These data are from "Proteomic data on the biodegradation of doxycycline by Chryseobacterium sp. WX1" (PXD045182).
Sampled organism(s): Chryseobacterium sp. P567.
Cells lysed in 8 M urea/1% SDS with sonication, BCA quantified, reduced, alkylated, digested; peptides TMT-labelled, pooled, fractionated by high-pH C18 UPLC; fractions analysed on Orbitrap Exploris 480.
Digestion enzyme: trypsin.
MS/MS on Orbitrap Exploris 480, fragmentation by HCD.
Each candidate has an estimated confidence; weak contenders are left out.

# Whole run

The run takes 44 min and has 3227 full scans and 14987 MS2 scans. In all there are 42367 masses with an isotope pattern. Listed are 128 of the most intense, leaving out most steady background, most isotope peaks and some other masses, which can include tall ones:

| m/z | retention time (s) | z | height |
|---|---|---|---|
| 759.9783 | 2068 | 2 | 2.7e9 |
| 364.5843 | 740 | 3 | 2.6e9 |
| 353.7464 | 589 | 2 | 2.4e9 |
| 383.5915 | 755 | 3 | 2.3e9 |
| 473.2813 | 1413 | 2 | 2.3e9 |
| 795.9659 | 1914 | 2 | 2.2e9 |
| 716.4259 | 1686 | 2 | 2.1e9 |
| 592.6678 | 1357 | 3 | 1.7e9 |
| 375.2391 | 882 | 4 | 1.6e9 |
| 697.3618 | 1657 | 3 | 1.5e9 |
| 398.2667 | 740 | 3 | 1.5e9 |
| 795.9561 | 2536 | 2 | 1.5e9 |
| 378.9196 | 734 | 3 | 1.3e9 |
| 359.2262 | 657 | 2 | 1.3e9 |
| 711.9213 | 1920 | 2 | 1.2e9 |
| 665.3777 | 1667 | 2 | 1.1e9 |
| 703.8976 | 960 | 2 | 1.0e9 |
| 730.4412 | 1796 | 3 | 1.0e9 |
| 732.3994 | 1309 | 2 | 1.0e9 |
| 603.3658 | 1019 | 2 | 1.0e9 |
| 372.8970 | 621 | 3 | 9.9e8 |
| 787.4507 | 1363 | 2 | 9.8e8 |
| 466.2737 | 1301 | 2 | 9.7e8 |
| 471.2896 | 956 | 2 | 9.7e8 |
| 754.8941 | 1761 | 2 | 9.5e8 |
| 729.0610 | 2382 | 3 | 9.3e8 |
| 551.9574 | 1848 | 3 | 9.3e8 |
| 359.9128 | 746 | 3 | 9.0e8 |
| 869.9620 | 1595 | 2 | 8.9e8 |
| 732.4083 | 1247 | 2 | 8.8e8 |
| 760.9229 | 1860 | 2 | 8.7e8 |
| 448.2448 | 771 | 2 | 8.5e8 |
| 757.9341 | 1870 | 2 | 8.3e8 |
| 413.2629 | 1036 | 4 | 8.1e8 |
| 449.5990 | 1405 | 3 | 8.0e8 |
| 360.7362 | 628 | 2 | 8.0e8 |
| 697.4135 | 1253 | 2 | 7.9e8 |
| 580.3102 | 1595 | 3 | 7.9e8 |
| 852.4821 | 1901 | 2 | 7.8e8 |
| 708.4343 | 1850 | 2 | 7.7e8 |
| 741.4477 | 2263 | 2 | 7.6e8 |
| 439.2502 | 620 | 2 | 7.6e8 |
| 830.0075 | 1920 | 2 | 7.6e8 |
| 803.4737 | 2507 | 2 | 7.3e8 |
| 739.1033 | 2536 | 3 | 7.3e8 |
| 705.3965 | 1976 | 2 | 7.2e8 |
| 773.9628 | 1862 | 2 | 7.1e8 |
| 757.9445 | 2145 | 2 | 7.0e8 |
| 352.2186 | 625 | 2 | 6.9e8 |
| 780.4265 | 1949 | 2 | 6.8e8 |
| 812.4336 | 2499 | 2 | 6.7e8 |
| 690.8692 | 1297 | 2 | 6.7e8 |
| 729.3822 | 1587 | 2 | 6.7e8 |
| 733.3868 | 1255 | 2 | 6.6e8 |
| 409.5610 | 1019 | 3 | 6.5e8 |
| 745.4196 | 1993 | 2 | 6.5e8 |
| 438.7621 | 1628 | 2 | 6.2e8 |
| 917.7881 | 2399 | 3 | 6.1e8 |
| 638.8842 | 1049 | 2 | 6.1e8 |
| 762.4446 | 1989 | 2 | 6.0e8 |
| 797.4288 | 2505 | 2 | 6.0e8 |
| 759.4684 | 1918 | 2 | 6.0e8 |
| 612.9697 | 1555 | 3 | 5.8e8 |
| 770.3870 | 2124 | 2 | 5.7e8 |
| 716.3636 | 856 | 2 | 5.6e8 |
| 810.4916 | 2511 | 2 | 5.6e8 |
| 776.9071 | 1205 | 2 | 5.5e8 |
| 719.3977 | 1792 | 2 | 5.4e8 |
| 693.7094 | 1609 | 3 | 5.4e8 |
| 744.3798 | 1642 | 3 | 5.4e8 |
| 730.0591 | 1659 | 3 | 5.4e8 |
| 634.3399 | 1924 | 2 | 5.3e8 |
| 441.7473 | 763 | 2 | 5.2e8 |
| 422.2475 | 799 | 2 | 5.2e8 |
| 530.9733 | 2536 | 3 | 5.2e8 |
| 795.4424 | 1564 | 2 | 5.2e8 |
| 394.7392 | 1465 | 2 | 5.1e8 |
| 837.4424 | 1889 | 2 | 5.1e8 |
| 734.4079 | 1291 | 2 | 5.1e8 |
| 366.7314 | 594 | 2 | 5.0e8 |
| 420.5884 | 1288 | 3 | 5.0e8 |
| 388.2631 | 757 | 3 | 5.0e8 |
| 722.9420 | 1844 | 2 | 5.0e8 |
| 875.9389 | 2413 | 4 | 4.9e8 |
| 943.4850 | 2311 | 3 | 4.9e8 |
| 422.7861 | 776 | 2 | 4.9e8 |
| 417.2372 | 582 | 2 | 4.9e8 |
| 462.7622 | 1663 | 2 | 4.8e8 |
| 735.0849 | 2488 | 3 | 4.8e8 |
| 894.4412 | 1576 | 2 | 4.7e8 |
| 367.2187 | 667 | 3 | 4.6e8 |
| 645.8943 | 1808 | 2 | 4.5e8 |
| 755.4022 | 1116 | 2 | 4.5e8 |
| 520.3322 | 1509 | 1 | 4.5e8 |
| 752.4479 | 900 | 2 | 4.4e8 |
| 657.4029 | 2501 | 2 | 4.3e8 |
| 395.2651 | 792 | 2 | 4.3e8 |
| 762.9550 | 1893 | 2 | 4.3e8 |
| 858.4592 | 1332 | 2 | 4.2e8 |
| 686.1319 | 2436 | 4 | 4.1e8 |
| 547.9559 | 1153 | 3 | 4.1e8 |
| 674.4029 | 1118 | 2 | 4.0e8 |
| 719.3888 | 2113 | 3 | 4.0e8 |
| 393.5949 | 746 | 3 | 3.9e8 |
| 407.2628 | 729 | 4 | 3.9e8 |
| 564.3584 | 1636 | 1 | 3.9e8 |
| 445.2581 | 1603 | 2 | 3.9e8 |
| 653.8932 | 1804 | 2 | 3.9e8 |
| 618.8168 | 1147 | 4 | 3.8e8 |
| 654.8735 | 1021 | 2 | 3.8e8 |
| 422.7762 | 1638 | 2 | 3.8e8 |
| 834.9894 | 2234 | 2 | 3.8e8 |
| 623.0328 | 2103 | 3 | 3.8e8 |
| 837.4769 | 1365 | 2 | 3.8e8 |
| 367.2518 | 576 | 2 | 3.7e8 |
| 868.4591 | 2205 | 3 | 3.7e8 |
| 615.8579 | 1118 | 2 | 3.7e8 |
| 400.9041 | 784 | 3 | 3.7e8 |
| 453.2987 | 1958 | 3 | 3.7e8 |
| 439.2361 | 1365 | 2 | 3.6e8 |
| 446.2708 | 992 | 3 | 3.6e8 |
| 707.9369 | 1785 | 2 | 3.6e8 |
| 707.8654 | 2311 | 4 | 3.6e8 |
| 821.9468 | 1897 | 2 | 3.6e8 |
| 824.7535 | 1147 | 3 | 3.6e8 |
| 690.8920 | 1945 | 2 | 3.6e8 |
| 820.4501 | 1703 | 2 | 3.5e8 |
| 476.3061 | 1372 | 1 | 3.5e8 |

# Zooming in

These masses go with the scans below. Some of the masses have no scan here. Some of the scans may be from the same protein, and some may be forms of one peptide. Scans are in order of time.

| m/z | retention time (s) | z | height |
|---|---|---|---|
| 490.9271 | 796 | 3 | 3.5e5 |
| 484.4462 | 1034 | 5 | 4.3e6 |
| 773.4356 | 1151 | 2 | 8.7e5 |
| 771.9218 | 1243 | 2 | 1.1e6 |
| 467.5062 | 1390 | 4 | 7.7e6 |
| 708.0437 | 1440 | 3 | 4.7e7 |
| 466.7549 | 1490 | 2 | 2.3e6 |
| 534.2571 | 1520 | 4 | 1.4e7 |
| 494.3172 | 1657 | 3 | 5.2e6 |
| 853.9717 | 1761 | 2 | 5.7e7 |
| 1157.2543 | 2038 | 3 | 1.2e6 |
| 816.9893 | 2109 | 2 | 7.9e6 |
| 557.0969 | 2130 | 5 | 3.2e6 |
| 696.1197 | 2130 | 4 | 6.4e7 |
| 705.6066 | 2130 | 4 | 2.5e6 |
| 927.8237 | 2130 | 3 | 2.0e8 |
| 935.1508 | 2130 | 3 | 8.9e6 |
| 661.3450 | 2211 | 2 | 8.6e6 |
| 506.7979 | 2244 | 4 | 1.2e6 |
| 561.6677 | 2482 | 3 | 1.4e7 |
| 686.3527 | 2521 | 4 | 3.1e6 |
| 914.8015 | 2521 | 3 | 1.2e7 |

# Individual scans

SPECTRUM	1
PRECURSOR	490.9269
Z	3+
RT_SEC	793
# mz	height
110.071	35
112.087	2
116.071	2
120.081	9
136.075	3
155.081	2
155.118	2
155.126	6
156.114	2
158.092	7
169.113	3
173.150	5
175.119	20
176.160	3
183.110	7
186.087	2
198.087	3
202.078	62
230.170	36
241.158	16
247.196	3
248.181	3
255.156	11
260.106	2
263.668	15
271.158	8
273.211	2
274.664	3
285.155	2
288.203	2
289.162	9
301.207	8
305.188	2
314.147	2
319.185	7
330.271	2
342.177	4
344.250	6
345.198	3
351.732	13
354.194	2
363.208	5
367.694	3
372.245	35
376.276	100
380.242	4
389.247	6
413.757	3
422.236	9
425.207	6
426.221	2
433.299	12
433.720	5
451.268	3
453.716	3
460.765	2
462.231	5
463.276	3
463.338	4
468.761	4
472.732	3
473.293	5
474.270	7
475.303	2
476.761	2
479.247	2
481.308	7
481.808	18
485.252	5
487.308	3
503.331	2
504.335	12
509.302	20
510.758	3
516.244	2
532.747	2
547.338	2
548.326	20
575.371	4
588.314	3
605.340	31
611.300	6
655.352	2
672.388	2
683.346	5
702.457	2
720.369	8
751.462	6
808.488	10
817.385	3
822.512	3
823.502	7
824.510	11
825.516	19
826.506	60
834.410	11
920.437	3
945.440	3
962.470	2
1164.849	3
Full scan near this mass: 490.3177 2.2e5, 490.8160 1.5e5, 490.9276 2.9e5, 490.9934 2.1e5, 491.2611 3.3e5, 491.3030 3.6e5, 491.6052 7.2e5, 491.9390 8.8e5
Explained peaks: 110.071 (imm H), 112.087 (imm R-NH3), 136.075 (imm Y), 158.092 (y1-NH3), 175.119 (y1), 230.170 (intact tag), 255.156 (b3²⁺), 273.211 (a1), 274.664 (y4²⁺), 288.203 (y2), 301.207 (b1), 319.185 (b4²⁺), 344.250 (a2), 367.694 (b5-NH3²⁺), 372.245 (b2), 425.207 (b6-NH3²⁺), 433.720 (b6²⁺), 451.268 (y3), 453.716 (b7-NH3²⁺), 462.231 (b7²⁺), 472.732 (y8-H2O²⁺), 481.308 (a3), 485.252 (prec-NH3³⁺), 509.302 (b3), 510.758 (b8²⁺), 588.314 (y5-NH3), 605.340 (y5), 720.369 (y6), 817.385 (y7-NH3), 834.410 (y7), 945.440 (y8-NH3), 962.470 (y8)
Rank 1: (tmt)-AAHQNDGPYIR
Chance of being right: 0.99

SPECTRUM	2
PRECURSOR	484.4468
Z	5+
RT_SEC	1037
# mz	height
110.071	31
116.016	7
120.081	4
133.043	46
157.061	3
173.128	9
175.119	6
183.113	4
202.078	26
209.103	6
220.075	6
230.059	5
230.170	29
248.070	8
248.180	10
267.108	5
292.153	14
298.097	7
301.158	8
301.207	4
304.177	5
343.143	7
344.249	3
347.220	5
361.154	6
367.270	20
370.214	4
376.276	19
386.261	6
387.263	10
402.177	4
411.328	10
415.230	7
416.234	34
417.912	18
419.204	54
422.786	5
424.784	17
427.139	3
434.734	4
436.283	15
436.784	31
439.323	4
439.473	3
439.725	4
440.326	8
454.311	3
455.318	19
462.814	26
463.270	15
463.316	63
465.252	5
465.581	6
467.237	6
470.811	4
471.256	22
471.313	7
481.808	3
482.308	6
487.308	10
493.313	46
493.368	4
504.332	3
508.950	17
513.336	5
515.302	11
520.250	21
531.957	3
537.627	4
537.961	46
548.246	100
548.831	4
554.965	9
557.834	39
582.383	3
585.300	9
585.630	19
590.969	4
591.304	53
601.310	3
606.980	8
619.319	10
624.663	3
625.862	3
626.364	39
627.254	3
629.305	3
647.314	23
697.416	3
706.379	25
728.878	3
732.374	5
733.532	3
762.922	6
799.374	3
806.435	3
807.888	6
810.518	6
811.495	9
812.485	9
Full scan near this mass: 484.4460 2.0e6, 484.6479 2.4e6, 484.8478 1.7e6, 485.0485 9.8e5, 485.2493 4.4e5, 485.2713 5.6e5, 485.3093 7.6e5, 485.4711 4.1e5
Explained peaks: 110.071 (imm H), 120.081 (imm F), 133.043 (imm C(cam)), 220.075 (int(C(cam)S-CO)), 230.059 (int(C(cam)S-H2O)), 230.170 (intact tag), 248.070 (int(C(cam)S)), 267.108 (int(HE)), 298.097 (int(C(cam)H)), 304.177 (b2), 343.143 (int(C(cam)SL-H2O)), 361.154 (int(C(cam)SL)), 367.270 (y2²⁺), 376.276 (y1), 402.177 (b3-NH3), 417.912 (y6³⁺), 419.204 (b3), 424.784 (y3²⁺), 427.139 (int(C(cam)HE)), 471.256 (y7³⁺), 493.313 (y4²⁺), 508.950 (y8³⁺), 520.250 (a4), 537.961 (y9³⁺), 548.246 (b4), 548.831 (y5-H2O²⁺), 557.834 (y5²⁺), 591.304 (y10³⁺), 619.319 (a5), 626.364 (y6²⁺), 629.305 (b5-H2O), 647.314 (b5), 706.379 (y7²⁺), 733.532 (y2), 762.922 (y8²⁺), 806.435 (y9²⁺)
Rank 1: RFDEVC(cam)SLC(cam)HEHDK(tmt)K(tmt)
Chance of being right: 0.99

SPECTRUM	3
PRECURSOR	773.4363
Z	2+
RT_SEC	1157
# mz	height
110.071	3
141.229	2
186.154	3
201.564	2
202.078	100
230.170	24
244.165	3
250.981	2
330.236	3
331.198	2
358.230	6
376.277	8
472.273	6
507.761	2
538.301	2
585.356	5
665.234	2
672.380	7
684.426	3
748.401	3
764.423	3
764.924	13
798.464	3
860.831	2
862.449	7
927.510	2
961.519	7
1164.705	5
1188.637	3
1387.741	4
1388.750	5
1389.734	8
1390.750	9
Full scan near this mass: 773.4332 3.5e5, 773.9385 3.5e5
Explained peaks: 230.170 (intact tag), 330.236 (a1), 358.230 (b1), 376.277 (y1), 472.273 (b2), 585.356 (b3), 684.426 (b4), 748.401 (y4), 764.924 (prec-NH3²⁺), 798.464 (b5), 862.449 (y5), 927.510 (b6), 961.519 (y6), 1188.637 (y8)
Rank 1: (tmt)-QNIVNENEK(tmt)
Chance of being right: 0.99

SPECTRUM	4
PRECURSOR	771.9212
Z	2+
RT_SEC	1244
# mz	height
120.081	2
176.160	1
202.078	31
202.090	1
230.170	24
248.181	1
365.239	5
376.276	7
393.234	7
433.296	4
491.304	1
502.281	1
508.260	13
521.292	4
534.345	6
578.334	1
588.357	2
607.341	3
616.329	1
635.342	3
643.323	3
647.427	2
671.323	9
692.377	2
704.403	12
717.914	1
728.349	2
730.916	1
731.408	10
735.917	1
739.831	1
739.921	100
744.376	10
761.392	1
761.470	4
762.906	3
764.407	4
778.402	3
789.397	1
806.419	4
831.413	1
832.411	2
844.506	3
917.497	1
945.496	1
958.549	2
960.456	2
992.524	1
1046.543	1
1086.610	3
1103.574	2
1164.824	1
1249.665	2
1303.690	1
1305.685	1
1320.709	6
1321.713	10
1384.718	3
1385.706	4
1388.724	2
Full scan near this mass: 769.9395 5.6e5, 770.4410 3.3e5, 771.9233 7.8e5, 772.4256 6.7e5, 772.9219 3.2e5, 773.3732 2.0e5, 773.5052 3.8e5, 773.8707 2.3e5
Explained peaks: 230.170 (intact tag), 365.239 (a1), 376.276 (y1), 393.234 (b1), 433.296 (y2), 521.292 (b2), 534.345 (y3), 607.341 (a3), 647.427 (y4), 739.921 (prec-CH4SO²⁺), 761.470 (y5), 832.411 (b5-CH4SO), 844.506 (y6-CH4SO), 945.496 (b6-CH4SO), 958.549 (y7-CH4SO), 1046.543 (b7-CH4SO), 1086.610 (y8-CH4SO), 1103.574 (b8-CH4SO)
Rank 1: (tmt)-YQNM(ox)NLTGK(tmt)
Chance of being right: 0.90

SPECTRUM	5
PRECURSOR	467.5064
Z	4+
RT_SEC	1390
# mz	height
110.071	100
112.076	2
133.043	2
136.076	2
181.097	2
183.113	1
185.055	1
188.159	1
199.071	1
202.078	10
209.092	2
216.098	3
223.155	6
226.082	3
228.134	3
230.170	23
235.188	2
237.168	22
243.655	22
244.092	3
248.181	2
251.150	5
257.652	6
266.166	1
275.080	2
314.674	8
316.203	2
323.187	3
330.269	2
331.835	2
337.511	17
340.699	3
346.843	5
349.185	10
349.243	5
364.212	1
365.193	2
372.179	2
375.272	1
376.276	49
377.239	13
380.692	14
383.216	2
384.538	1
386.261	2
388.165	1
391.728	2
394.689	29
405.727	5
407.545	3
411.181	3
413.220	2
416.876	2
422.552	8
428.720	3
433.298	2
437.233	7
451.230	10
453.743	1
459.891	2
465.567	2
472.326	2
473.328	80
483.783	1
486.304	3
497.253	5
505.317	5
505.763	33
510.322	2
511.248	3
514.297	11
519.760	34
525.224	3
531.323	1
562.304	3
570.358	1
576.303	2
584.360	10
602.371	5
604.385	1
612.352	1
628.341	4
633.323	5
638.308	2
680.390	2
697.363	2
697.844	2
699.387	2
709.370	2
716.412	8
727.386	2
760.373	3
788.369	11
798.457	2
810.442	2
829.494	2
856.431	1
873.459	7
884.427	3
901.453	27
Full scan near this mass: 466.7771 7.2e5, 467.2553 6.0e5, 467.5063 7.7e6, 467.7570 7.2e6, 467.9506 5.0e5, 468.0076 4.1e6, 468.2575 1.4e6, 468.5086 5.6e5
Explained peaks: 110.071 (imm H), 133.043 (imm C(cam)), 216.098 (int(NE-CO)), 223.155 (int(LH-CO)), 226.082 (int(NE-H2O)), 228.134 (int(IN)), 230.170 (intact tag), 237.168 (y2²⁺), 244.092 (int(NE)), 251.150 (int(LH)), 257.652 (b2²⁺), 275.080 (int(NC(cam))), 314.674 (b3²⁺), 346.843 (b6³⁺), 349.243 (a1), 365.193 (int(HIN)), 376.276 (y1), 377.239 (b1), 384.538 (b7³⁺), 388.165 (int(NC(cam)L)), 394.689 (b4²⁺), 411.181 (int(C(cam)LH)), 422.552 (b8³⁺), 451.230 (b5²⁺), 465.567 (b9³⁺), 473.328 (y2), 483.783 (y6²⁺), 486.304 (a2), 511.248 (b6-NH3²⁺), 514.297 (b2), 519.760 (b6²⁺), 525.224 (int(HNC(cam)L)), 531.323 (y7-H2O²⁺), 576.303 (b7²⁺), 584.360 (y3-H2O), 602.371 (y3), 628.341 (b3), 633.323 (b8²⁺), 697.844 (b9²⁺), 699.387 (y4-NH3), 716.412 (y4), 760.373 (a4), 788.369 (b4), 829.494 (y5), 873.459 (a5), 884.427 (b5-NH3), 901.453 (b5)
Rank 1: (tmt)-FHNC(cam)LHINEPK(tmt)
Chance of being right: 0.99

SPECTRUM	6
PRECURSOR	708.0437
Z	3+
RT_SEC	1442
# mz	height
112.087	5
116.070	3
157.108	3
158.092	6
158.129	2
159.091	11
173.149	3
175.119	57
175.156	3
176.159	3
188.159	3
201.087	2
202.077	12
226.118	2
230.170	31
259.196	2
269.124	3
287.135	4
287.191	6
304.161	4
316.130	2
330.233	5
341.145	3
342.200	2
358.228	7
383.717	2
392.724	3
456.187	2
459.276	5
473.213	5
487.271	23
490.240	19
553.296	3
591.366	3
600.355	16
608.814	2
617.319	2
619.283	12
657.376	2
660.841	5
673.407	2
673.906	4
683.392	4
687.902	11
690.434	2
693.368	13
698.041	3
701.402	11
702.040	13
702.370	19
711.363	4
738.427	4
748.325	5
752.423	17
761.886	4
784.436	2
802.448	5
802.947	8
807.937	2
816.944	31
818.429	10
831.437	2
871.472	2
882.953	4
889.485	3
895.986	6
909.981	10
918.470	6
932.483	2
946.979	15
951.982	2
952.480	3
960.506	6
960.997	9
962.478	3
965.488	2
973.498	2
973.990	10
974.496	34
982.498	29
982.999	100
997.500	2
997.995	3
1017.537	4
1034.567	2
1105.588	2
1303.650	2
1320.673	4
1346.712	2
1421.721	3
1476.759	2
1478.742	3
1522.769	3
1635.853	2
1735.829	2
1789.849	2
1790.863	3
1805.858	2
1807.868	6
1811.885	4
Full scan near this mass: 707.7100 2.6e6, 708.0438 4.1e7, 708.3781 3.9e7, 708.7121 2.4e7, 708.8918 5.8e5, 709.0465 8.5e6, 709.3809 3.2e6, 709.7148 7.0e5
Explained peaks: 112.087 (imm R-NH3), 157.108 (y1-H2O), 158.092 (y1-NH3), 159.091 (imm W), 175.119 (y1), 201.087 (int(AE)), 230.170 (intact tag), 259.196 (a1), 287.135 (y2-NH3), 287.191 (b1), 304.161 (y2), 316.130 (int(EW)), 330.233 (a2), 358.228 (b2), 459.276 (a3), 473.213 (y3-NH3), 487.271 (b3), 490.240 (y3), 553.296 (y6²⁺), 600.355 (b4), 608.814 (y7-NH3²⁺), 617.319 (y7²⁺), 619.283 (y4), 660.841 (y8²⁺), 673.407 (a5), 683.392 (b5-H2O), 687.902 (b9²⁺), 701.402 (b5), 702.040 (prec-H2O³⁺), 702.370 (prec-NH3³⁺), 711.363 (y9²⁺), 748.325 (y5), 752.423 (b10²⁺), 761.886 (y10²⁺), 784.436 (b6-H2O), 802.448 (b6), 807.937 (b11-H2O²⁺), 816.944 (b11²⁺), 818.429 (y11²⁺), 871.472 (b7-H2O), 882.953 (y12²⁺), 889.485 (b7), 909.981 (b12²⁺), 918.470 (y13²⁺), 1017.537 (b8), 1105.588 (y6), 1303.650 (y8-NH3), 1320.673 (y8), 1421.721 (y9), 1522.769 (y10), 1635.853 (y11)
Rank 1: (tmt)-GAELTTSQK(tmt)EEWER
Chance of being right: 0.99

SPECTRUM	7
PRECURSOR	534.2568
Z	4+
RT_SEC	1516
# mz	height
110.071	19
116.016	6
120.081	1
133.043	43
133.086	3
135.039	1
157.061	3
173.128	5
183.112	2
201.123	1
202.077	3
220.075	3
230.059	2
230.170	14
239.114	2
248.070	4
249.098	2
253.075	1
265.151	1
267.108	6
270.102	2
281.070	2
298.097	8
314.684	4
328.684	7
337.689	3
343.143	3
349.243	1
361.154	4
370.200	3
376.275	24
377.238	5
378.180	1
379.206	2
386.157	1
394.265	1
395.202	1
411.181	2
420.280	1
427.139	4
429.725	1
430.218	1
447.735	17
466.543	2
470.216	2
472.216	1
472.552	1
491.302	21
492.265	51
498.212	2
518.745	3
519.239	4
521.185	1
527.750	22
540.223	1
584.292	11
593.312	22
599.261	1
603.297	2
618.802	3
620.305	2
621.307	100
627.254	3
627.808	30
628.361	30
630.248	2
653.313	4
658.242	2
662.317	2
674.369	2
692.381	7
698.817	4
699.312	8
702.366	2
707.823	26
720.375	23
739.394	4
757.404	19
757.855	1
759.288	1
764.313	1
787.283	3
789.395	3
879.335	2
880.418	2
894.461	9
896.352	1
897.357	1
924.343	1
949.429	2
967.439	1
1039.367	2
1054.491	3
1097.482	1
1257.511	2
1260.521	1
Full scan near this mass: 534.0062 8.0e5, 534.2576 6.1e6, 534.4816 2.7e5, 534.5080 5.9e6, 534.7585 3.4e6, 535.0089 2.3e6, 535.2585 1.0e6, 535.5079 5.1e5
Explained peaks: 110.071 (imm H), 120.081 (imm F), 133.043 (imm C(cam)), 173.128 (int(SL-CO)), 183.112 (int(SL-H2O)), 201.123 (int(SL)), 220.075 (int(C(cam)S-CO)), 230.059 (int(C(cam)S-H2O)), 230.170 (intact tag), 239.114 (int(HE-CO)), 248.070 (int(C(cam)S)), 249.098 (int(HE-H2O)), 267.108 (int(HE)), 270.102 (int(C(cam)H-CO)), 298.097 (int(C(cam)H)), 314.684 (y3²⁺), 343.143 (int(C(cam)SL-H2O)), 349.243 (a1), 361.154 (int(C(cam)SL)), 370.200 (y4-H2O²⁺), 376.275 (y1), 377.238 (b1), 379.206 (y4²⁺), 411.181 (int(LC(cam)H)), 427.139 (int(C(cam)HE)), 447.735 (y5²⁺), 472.216 (y9³⁺), 472.552 (y9³⁺ M+1), 491.302 (y2), 492.265 (b2), 498.212 (int(SLC(cam)H)), 518.745 (y6-H2O²⁺), 519.239 (y6-NH3²⁺), 521.185 (int(C(cam)SLC(cam))), 527.750 (y6²⁺), 540.223 (int(LC(cam)HE)), 584.292 (y7²⁺), 593.312 (a3), 603.297 (b3-H2O), 618.802 (y8-H2O²⁺), 621.307 (b3), 627.808 (y8²⁺), 628.361 (y3), 692.381 (a4), 698.817 (y9-H2O²⁺), 699.312 (y9-NH3²⁺), 702.366 (b4-H2O), 707.823 (y9²⁺), 720.375 (b4), 739.394 (y4-H2O), 757.404 (y4), 894.461 (y5), 949.429 (b6-H2O), 967.439 (b6), 1054.491 (y6)
Rank 1: (tmt)-FDEVC(cam)SLC(cam)HEHDK(tmt)
Chance of being right: 0.99

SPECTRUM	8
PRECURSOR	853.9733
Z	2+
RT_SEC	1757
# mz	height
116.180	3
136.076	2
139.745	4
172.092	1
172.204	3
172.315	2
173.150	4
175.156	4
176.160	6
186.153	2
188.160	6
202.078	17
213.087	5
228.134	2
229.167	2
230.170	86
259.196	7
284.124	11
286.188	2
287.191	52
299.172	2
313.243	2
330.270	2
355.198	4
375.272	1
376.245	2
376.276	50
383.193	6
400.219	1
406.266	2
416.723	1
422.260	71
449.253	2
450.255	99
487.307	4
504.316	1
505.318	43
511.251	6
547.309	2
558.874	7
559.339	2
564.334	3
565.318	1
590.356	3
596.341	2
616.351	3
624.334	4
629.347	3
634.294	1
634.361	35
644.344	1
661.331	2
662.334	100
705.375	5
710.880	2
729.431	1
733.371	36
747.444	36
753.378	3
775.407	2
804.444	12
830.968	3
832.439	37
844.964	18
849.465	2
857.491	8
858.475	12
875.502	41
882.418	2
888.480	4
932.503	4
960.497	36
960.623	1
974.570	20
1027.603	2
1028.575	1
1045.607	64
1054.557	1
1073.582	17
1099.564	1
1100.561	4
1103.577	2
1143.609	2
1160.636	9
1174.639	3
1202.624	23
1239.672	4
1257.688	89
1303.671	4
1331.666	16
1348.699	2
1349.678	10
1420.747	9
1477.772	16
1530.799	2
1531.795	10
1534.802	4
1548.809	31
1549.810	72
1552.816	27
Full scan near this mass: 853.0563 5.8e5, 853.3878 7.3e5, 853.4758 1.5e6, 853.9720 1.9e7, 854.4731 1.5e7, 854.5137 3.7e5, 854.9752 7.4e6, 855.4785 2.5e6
Explained peaks: 136.076 (imm Y), 213.087 (int(PD)), 228.134 (int(VQ)), 230.170 (intact tag), 259.196 (a1), 284.124 (int(PDA)), 287.191 (b1), 299.172 (int(AVQ)), 376.276 (y1), 383.193 (int(PDAV)), 422.260 (a2), 450.255 (b2), 487.307 (y2-H2O), 505.318 (y2), 511.251 (int(PDAVQ)), 547.309 (b3), 616.351 (y3-H2O), 624.334 (int(PDAVQL)), 629.347 (y9²⁺), 634.361 (y3), 662.334 (b4), 705.375 (a5), 710.880 (y10²⁺), 729.431 (y4-H2O), 733.371 (b5), 747.444 (y4), 804.444 (a6), 832.439 (b6), 844.964 (prec-H2O²⁺), 857.491 (y5-H2O), 858.475 (y5-NH3), 875.502 (y5), 932.503 (a7), 960.497 (b7), 974.570 (y6), 1027.603 (y7-H2O), 1028.575 (y7-NH3), 1045.607 (y7), 1073.582 (b8), 1143.609 (y8-NH3), 1160.636 (y8), 1202.624 (b9), 1239.672 (y9-H2O), 1257.688 (y9), 1303.671 (a10), 1331.666 (b10), 1420.747 (y10)
Rank 1: (tmt)-GYPDAVQLEEK(tmt)
Chance of being right: 0.99

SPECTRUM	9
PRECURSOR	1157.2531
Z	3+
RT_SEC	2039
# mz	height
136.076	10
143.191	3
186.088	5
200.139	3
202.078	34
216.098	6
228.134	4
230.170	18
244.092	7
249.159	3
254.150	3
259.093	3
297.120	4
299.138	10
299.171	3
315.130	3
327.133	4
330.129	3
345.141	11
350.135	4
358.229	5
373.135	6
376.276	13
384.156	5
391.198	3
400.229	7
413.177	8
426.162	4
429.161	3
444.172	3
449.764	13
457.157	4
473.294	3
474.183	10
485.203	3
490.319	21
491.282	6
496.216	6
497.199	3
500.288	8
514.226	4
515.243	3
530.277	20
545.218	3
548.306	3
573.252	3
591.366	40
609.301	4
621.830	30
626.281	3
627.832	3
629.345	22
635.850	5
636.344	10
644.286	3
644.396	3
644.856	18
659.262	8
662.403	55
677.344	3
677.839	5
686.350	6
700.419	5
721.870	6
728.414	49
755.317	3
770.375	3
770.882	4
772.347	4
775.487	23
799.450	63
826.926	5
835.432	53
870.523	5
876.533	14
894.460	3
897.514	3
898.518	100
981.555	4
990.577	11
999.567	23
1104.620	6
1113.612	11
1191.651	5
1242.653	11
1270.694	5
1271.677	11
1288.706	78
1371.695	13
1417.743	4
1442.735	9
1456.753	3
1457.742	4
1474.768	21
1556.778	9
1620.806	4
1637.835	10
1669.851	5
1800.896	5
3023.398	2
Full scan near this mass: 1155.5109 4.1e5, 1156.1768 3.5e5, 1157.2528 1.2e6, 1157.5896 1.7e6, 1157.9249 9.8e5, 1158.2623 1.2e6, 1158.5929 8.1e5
Explained peaks: none made
Rank 1: unassigned

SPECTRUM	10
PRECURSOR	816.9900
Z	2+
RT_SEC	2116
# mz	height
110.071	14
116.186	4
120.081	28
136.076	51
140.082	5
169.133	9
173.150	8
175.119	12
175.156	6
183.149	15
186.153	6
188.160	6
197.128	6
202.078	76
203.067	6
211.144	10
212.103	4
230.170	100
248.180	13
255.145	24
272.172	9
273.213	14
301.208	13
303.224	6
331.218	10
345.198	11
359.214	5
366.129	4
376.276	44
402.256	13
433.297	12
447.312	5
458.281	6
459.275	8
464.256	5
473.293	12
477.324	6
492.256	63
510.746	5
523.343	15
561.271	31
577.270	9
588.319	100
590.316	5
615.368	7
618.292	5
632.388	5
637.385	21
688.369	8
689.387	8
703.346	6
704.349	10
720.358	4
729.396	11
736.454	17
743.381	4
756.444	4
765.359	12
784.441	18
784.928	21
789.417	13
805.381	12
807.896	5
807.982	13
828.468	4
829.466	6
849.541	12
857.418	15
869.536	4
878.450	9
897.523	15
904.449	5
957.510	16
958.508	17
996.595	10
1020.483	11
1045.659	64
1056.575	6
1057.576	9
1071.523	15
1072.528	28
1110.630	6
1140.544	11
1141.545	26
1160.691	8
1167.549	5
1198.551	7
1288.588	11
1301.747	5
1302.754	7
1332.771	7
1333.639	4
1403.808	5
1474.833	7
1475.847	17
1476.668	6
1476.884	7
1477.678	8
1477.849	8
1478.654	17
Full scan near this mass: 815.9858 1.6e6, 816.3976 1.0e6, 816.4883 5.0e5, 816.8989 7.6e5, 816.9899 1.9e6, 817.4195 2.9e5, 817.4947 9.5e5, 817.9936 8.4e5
Explained peaks: 120.081 (imm F), 230.170 (intact tag), 273.213 (a1), 301.208 (b1), 376.276 (y1), 402.256 (b2), 473.293 (b3), 523.343 (y2), 588.319 (b4), 637.385 (y3), 736.454 (y4), 756.444 (a6), 784.441 (b6), 807.982 (prec-H2O²⁺), 849.541 (y5), 897.523 (b7), 996.595 (b8), 1045.659 (y7), 1110.630 (b9), 1160.691 (y8), 1332.771 (y10)
Rank 1: (tmt)-ATADPVIVNFK(tmt)
Chance of being right: 0.99

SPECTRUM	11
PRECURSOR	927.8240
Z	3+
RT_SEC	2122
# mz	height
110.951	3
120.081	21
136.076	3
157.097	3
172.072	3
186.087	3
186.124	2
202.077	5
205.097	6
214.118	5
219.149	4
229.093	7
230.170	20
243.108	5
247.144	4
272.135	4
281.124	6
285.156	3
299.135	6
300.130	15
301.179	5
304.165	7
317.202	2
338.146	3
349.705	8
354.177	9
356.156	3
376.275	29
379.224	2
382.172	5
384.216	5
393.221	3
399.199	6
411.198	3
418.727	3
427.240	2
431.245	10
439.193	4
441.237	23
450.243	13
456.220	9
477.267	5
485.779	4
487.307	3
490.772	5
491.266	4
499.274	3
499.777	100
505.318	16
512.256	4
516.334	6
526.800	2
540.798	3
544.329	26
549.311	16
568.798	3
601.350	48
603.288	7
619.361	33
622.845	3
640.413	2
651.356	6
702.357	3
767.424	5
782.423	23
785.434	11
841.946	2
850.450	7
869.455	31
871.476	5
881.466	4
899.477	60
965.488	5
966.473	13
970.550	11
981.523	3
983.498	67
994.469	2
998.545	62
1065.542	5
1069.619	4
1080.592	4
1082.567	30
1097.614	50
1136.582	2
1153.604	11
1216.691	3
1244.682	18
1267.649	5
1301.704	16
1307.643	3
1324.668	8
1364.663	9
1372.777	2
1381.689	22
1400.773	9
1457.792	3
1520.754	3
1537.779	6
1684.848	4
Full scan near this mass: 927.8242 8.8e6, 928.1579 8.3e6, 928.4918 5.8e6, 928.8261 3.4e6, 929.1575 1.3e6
Explained peaks: 120.081 (imm F), 136.076 (imm Y), 157.097 (int(GV)), 172.072 (int(GN)), 186.087 (int(NA)), 186.124 (int(NV-CO)), 205.097 (int(FG)), 214.118 (int(NV)), 219.149 (int(VF-CO)), 229.093 (int(GGN)), 230.170 (intact tag), 243.108 (int(GNA)), 247.144 (int(VF)), 281.124 (int(PSN-H2O)), 285.156 (int(NLG)), 299.135 (int(PSN)), 300.130 (int(GGNA)), 301.179 (y3-H2O²⁺), 304.165 (int(VFG)), 317.202 (b1), 356.156 (int(GPSN)), 376.275 (y1), 399.199 (int(NAVN)), 431.245 (b2), 487.307 (y2-H2O), 505.318 (y2), 516.334 (a3), 544.329 (b3), 568.798 (y8-NH3²⁺), 601.350 (b4), 619.361 (y3), 767.424 (b6-H2O), 782.423 (y4), 785.434 (b6), 869.455 (y5), 881.466 (b7-H2O), 899.477 (b7), 965.488 (y6-H2O), 966.473 (y6-NH3), 970.550 (a8), 981.523 (b8-NH3), 983.498 (y6), 998.545 (b8), 1065.542 (y7-NH3), 1069.619 (a9), 1080.592 (b9-NH3), 1082.567 (y7), 1097.614 (b9), 1136.582 (y8-NH3), 1153.604 (y8), 1216.691 (a10), 1244.682 (b10), 1267.649 (y9), 1301.704 (b11), 1307.643 (y10-NH3), 1324.668 (y10), 1364.663 (y11-NH3), 1372.777 (a12), 1381.689 (y11), 1400.773 (b12), 1457.792 (b13), 1520.754 (y13-NH3), 1537.779 (y13), 1684.848 (y14)
Rank 1: (tmt)-SNLGPSNVVFGVGGNAVNSYNEK(tmt)
Chance of being right: 0.99

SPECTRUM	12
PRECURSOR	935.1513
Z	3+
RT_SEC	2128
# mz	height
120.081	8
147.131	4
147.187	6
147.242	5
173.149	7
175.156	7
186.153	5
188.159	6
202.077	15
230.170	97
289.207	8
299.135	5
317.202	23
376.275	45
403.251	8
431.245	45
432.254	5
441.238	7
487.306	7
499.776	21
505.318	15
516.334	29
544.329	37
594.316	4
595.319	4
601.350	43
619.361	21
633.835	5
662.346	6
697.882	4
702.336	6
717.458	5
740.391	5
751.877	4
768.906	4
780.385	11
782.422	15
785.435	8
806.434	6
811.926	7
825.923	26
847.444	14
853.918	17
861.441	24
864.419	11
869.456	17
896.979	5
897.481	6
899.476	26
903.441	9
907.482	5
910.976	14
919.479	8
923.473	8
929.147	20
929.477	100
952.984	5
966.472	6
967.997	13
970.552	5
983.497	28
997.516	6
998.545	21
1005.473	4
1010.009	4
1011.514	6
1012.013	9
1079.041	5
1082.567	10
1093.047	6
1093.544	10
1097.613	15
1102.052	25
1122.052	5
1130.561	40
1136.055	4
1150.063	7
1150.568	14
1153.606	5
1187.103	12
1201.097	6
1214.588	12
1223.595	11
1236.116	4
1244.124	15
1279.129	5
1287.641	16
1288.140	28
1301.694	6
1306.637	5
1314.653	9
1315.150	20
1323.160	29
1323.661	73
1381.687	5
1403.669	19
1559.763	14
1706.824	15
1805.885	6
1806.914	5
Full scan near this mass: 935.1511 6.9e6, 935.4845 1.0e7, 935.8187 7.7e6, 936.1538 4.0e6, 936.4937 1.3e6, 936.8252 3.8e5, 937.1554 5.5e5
Explained peaks: none made
Rank 1: no confident match

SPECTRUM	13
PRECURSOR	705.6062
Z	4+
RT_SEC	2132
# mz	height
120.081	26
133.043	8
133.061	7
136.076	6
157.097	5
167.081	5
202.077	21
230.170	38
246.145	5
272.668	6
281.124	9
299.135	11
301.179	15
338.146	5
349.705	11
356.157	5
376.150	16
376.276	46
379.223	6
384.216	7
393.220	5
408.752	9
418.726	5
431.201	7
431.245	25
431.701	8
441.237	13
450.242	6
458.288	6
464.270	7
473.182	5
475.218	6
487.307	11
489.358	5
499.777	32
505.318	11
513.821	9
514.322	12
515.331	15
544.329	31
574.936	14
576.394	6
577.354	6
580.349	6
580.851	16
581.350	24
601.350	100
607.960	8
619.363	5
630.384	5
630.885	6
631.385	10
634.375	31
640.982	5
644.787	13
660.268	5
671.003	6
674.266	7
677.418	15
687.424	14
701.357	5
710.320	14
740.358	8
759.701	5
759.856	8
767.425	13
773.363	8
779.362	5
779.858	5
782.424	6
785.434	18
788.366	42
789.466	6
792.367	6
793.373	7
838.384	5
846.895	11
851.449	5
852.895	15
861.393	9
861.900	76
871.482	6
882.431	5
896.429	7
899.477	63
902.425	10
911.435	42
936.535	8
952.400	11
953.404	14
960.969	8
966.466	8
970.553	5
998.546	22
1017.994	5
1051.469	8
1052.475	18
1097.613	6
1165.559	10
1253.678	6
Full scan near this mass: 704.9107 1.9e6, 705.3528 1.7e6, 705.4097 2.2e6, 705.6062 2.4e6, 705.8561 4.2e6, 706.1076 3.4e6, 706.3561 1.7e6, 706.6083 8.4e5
Explained peaks: none made
Rank 1: none found

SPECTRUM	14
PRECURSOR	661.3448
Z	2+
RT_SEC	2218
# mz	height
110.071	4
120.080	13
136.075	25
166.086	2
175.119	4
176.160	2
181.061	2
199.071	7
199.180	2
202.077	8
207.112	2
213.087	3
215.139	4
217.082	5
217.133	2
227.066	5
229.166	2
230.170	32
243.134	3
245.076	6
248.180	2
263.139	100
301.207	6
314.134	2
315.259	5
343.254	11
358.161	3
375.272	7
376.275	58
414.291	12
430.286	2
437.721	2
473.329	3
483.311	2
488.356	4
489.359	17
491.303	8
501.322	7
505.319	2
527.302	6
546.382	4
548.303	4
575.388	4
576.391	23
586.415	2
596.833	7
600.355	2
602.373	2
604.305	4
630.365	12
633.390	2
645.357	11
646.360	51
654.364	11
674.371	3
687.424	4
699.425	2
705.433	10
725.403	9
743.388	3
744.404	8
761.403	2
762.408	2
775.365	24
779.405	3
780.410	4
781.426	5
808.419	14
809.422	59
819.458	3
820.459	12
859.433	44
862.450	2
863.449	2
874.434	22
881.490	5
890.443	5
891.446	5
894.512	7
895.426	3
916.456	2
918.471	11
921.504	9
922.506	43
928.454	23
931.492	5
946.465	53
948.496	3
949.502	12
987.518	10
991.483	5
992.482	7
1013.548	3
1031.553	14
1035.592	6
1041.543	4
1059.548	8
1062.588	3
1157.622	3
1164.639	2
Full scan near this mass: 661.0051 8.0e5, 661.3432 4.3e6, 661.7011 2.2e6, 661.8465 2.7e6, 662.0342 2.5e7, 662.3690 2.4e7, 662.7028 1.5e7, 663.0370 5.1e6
Explained peaks: 120.080 (imm F), 166.086 (y1), 230.170 (intact tag), 263.139 (y2), 315.259 (a1), 343.254 (b1), 414.291 (b2), 473.329 (a3), 483.311 (b3-H2O), 501.322 (b3), 602.373 (a4), 630.365 (b4), 744.404 (b5), 859.433 (b6), 918.471 (a7), 928.454 (b7-H2O), 946.465 (b7), 1031.553 (a8), 1041.543 (b8-H2O), 1059.548 (b8)
Rank 1: (tmt)-LASENDSIPF
Chance of being right: 0.99

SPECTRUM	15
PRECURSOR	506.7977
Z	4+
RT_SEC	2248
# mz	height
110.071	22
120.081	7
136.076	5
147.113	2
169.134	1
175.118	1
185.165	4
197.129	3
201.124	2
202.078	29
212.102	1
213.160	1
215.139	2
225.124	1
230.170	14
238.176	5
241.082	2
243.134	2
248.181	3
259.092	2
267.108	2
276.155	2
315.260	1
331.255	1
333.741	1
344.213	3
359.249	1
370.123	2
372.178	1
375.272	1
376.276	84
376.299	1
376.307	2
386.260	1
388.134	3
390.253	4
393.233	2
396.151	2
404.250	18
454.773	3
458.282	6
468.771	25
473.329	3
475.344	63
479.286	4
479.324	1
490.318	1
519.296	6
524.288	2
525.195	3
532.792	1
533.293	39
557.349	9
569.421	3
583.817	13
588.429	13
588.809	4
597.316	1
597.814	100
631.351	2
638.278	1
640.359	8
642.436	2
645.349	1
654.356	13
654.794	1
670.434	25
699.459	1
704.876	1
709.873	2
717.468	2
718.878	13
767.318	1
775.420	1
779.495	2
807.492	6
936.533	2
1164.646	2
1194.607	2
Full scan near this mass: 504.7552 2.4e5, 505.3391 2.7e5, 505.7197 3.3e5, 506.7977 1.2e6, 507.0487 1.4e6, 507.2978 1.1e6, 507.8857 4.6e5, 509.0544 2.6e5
Explained peaks: 110.071 (imm H), 185.165 (int(VL-CO)), 213.160 (int(VL)), 215.139 (int(EI-CO)), 225.124 (int(EI-H2O)), 230.170 (intact tag), 238.176 (y2²⁺), 241.082 (int(EE-H2O)), 243.134 (int(EI)), 259.092 (int(EE)), 267.108 (int(HE)), 315.260 (a1), 359.249 (y1-NH3), 370.123 (int(EEE-H2O)), 372.178 (int(EEI)), 376.276 (y1), 388.134 (int(EEE)), 396.151 (int(HEE)), 404.250 (b5²⁺), 458.282 (b2), 468.771 (b6²⁺), 475.344 (y2), 524.288 (b7-H2O²⁺), 525.195 (int(HEEE)), 533.293 (b7²⁺), 557.349 (b3), 588.429 (y3), 588.809 (b8-H2O²⁺), 597.814 (b8²⁺), 642.436 (a4), 645.349 (b9-H2O²⁺), 654.356 (b9²⁺), 670.434 (b4), 699.459 (y4-H2O), 709.873 (b10-H2O²⁺), 717.468 (y4), 718.878 (b10²⁺), 775.420 (b11²⁺), 779.495 (a5), 807.492 (b5), 936.533 (b6)
Rank 1: (tmt)-IDVLHEEEIEIVK(tmt)
Chance of being right: 0.99

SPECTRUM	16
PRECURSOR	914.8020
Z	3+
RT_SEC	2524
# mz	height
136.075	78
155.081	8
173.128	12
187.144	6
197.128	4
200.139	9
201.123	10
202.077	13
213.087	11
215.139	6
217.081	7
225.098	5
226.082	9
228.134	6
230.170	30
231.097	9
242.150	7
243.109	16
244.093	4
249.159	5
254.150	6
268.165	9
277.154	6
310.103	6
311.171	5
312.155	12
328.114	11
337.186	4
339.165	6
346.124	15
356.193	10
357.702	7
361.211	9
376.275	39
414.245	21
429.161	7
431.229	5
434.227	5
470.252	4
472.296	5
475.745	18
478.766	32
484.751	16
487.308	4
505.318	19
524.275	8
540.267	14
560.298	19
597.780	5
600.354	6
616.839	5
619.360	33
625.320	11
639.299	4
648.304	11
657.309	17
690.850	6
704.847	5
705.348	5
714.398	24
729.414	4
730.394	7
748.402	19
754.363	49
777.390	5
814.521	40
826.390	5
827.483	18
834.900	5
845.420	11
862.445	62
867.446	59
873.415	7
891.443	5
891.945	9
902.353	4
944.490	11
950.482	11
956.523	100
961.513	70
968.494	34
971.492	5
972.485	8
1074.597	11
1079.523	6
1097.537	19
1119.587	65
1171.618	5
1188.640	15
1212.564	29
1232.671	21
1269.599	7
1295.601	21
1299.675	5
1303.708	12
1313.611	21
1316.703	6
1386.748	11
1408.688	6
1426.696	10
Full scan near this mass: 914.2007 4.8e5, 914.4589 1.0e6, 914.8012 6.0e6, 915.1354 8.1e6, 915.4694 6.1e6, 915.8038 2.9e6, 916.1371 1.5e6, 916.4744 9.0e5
Relative to scan 3, the neutral mass is about 1196.53 Da heavier. The peaks in common include scan 3's y1, y4, y5, y6 and y8.
Explained peaks: 136.075 (imm Y), 187.144 (int(LT-CO)), 197.128 (int(LT-H2O)), 200.139 (int(NI-CO)), 213.087 (int(TE-H2O)), 215.139 (int(LT)), 217.081 (int(DT)), 226.082 (int(NE-H2O)), 228.134 (int(NI)), 230.170 (intact tag), 231.097 (int(TE)), 242.150 (int(LQ)), 243.109 (int(QN)), 244.093 (int(NE)), 328.114 (int(TED-H2O)), 346.124 (int(TED)), 356.193 (int(LQN)), 361.211 (b1), 376.275 (y1), 487.308 (y2-H2O), 505.318 (y2), 524.275 (b2), 619.360 (y3), 625.320 (b3), 730.394 (y4-H2O), 748.402 (y4), 754.363 (b4), 845.420 (y5-NH3), 862.445 (y5), 867.446 (b5), 944.490 (y6-NH3), 950.482 (b6-H2O), 961.513 (y6), 968.494 (b6), 1074.597 (y7), 1079.523 (b7-H2O), 1097.537 (b7), 1171.618 (y8-NH3), 1188.640 (y8), 1212.564 (b8), 1295.601 (b9-H2O), 1299.675 (y9-NH3), 1313.611 (b9), 1316.703 (y9), 1408.688 (b10-H2O), 1426.696 (b10)
Rank 1: (tmt)-MYTELTEDTLQNIVNENEK(tmt)
Chance of being right: 0.99

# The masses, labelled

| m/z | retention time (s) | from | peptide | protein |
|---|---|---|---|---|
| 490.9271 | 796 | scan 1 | (tmt)-AAHQNDGPYIR | Pyridoxal phosphate-dependent aminotransferase (A0AAD0YW12) |
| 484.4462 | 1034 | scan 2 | RFDEVC(cam)SLC(cam)HEHDK(tmt)K(tmt) | Proline dehydrogenase (A0A411DIB4) |
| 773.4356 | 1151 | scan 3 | (tmt)-QNIVNENEK(tmt) | Thioredoxin (A0A411DT56) |
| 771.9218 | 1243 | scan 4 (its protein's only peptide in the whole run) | (tmt)-YQNM(ox)NLTGK(tmt) | Translocation/assembly module TamB (A0A411DKE7) (rests on one peptide) |
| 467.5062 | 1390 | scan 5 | (tmt)-FHNC(cam)LHINEPK(tmt) | rsgA |
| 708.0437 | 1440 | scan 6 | (tmt)-GAELTTSQK(tmt)EEWER | Proline dehydrogenase (A0A411DIB4) |
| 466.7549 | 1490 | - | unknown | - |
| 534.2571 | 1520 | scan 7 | (tmt)-FDEVC(cam)SLC(cam)HEHDK(tmt) | Proline dehydrogenase (A0A411DIB4) |
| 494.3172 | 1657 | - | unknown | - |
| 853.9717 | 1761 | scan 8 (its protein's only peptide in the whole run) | (tmt)-GYPDAVQLEEK(tmt) | RsmB/NOP family class I SAM-dependent RNA methyltransferase (A0A411DQ27) (rests on one peptide) |
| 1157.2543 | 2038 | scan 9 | unknown | - |
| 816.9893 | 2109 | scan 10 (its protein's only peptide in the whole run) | (tmt)-ATADPVIVNFK(tmt) | Xylosidase (A0A411DNC6) (rests on one peptide) |
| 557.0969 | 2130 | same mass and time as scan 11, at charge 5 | (tmt)-SNLGPSNVVFGVGGNAVNSYNEK(tmt) | T9SS type A sorting domain-containing protein (A0A411DSN7) |
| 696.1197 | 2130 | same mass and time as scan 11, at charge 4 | (tmt)-SNLGPSNVVFGVGGNAVNSYNEK(tmt) | T9SS type A sorting domain-containing protein (A0A411DSN7) |
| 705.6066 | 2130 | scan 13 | unknown | - |
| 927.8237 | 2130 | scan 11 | (tmt)-SNLGPSNVVFGVGGNAVNSYNEK(tmt) | T9SS type A sorting domain-containing protein (A0A411DSN7) |
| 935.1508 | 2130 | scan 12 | unknown | - |
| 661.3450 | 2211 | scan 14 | (tmt)-LASENDSIPF | Thioredoxin (A0A411DT56) |
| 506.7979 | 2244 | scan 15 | (tmt)-IDVLHEEEIEIVK(tmt) | rsgA |
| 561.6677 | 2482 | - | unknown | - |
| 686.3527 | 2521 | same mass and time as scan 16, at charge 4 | (tmt)-MYTELTEDTLQNIVNENEK(tmt) | Thioredoxin (A0A411DT56) |
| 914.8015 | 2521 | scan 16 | (tmt)-MYTELTEDTLQNIVNENEK(tmt) | Thioredoxin (A0A411DT56) |

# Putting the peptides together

- Scans 2, 6 and 7: 3 peptides of Proline dehydrogenase (EU348_02660, A0A411DIB4, Chryseobacterium indologenes). These scans cover residues 145-158 and 162-176 of its 388 residues.
- Scans 3, 14 and 16: 3 peptides of Thioredoxin (EU348_21305, A0A411DT56, Chryseobacterium indologenes). These scans cover residues 1-19 and 42-51 of its 102 residues.
- Scans 5 and 15: 2 peptides of Small ribosomal subunit biogenesis GTPase RsgA (rsgA, A0A1Z3VZA3, Chryseobacterium indologenes). These scans cover residues 129-141 and 265-275 of its 308 residues.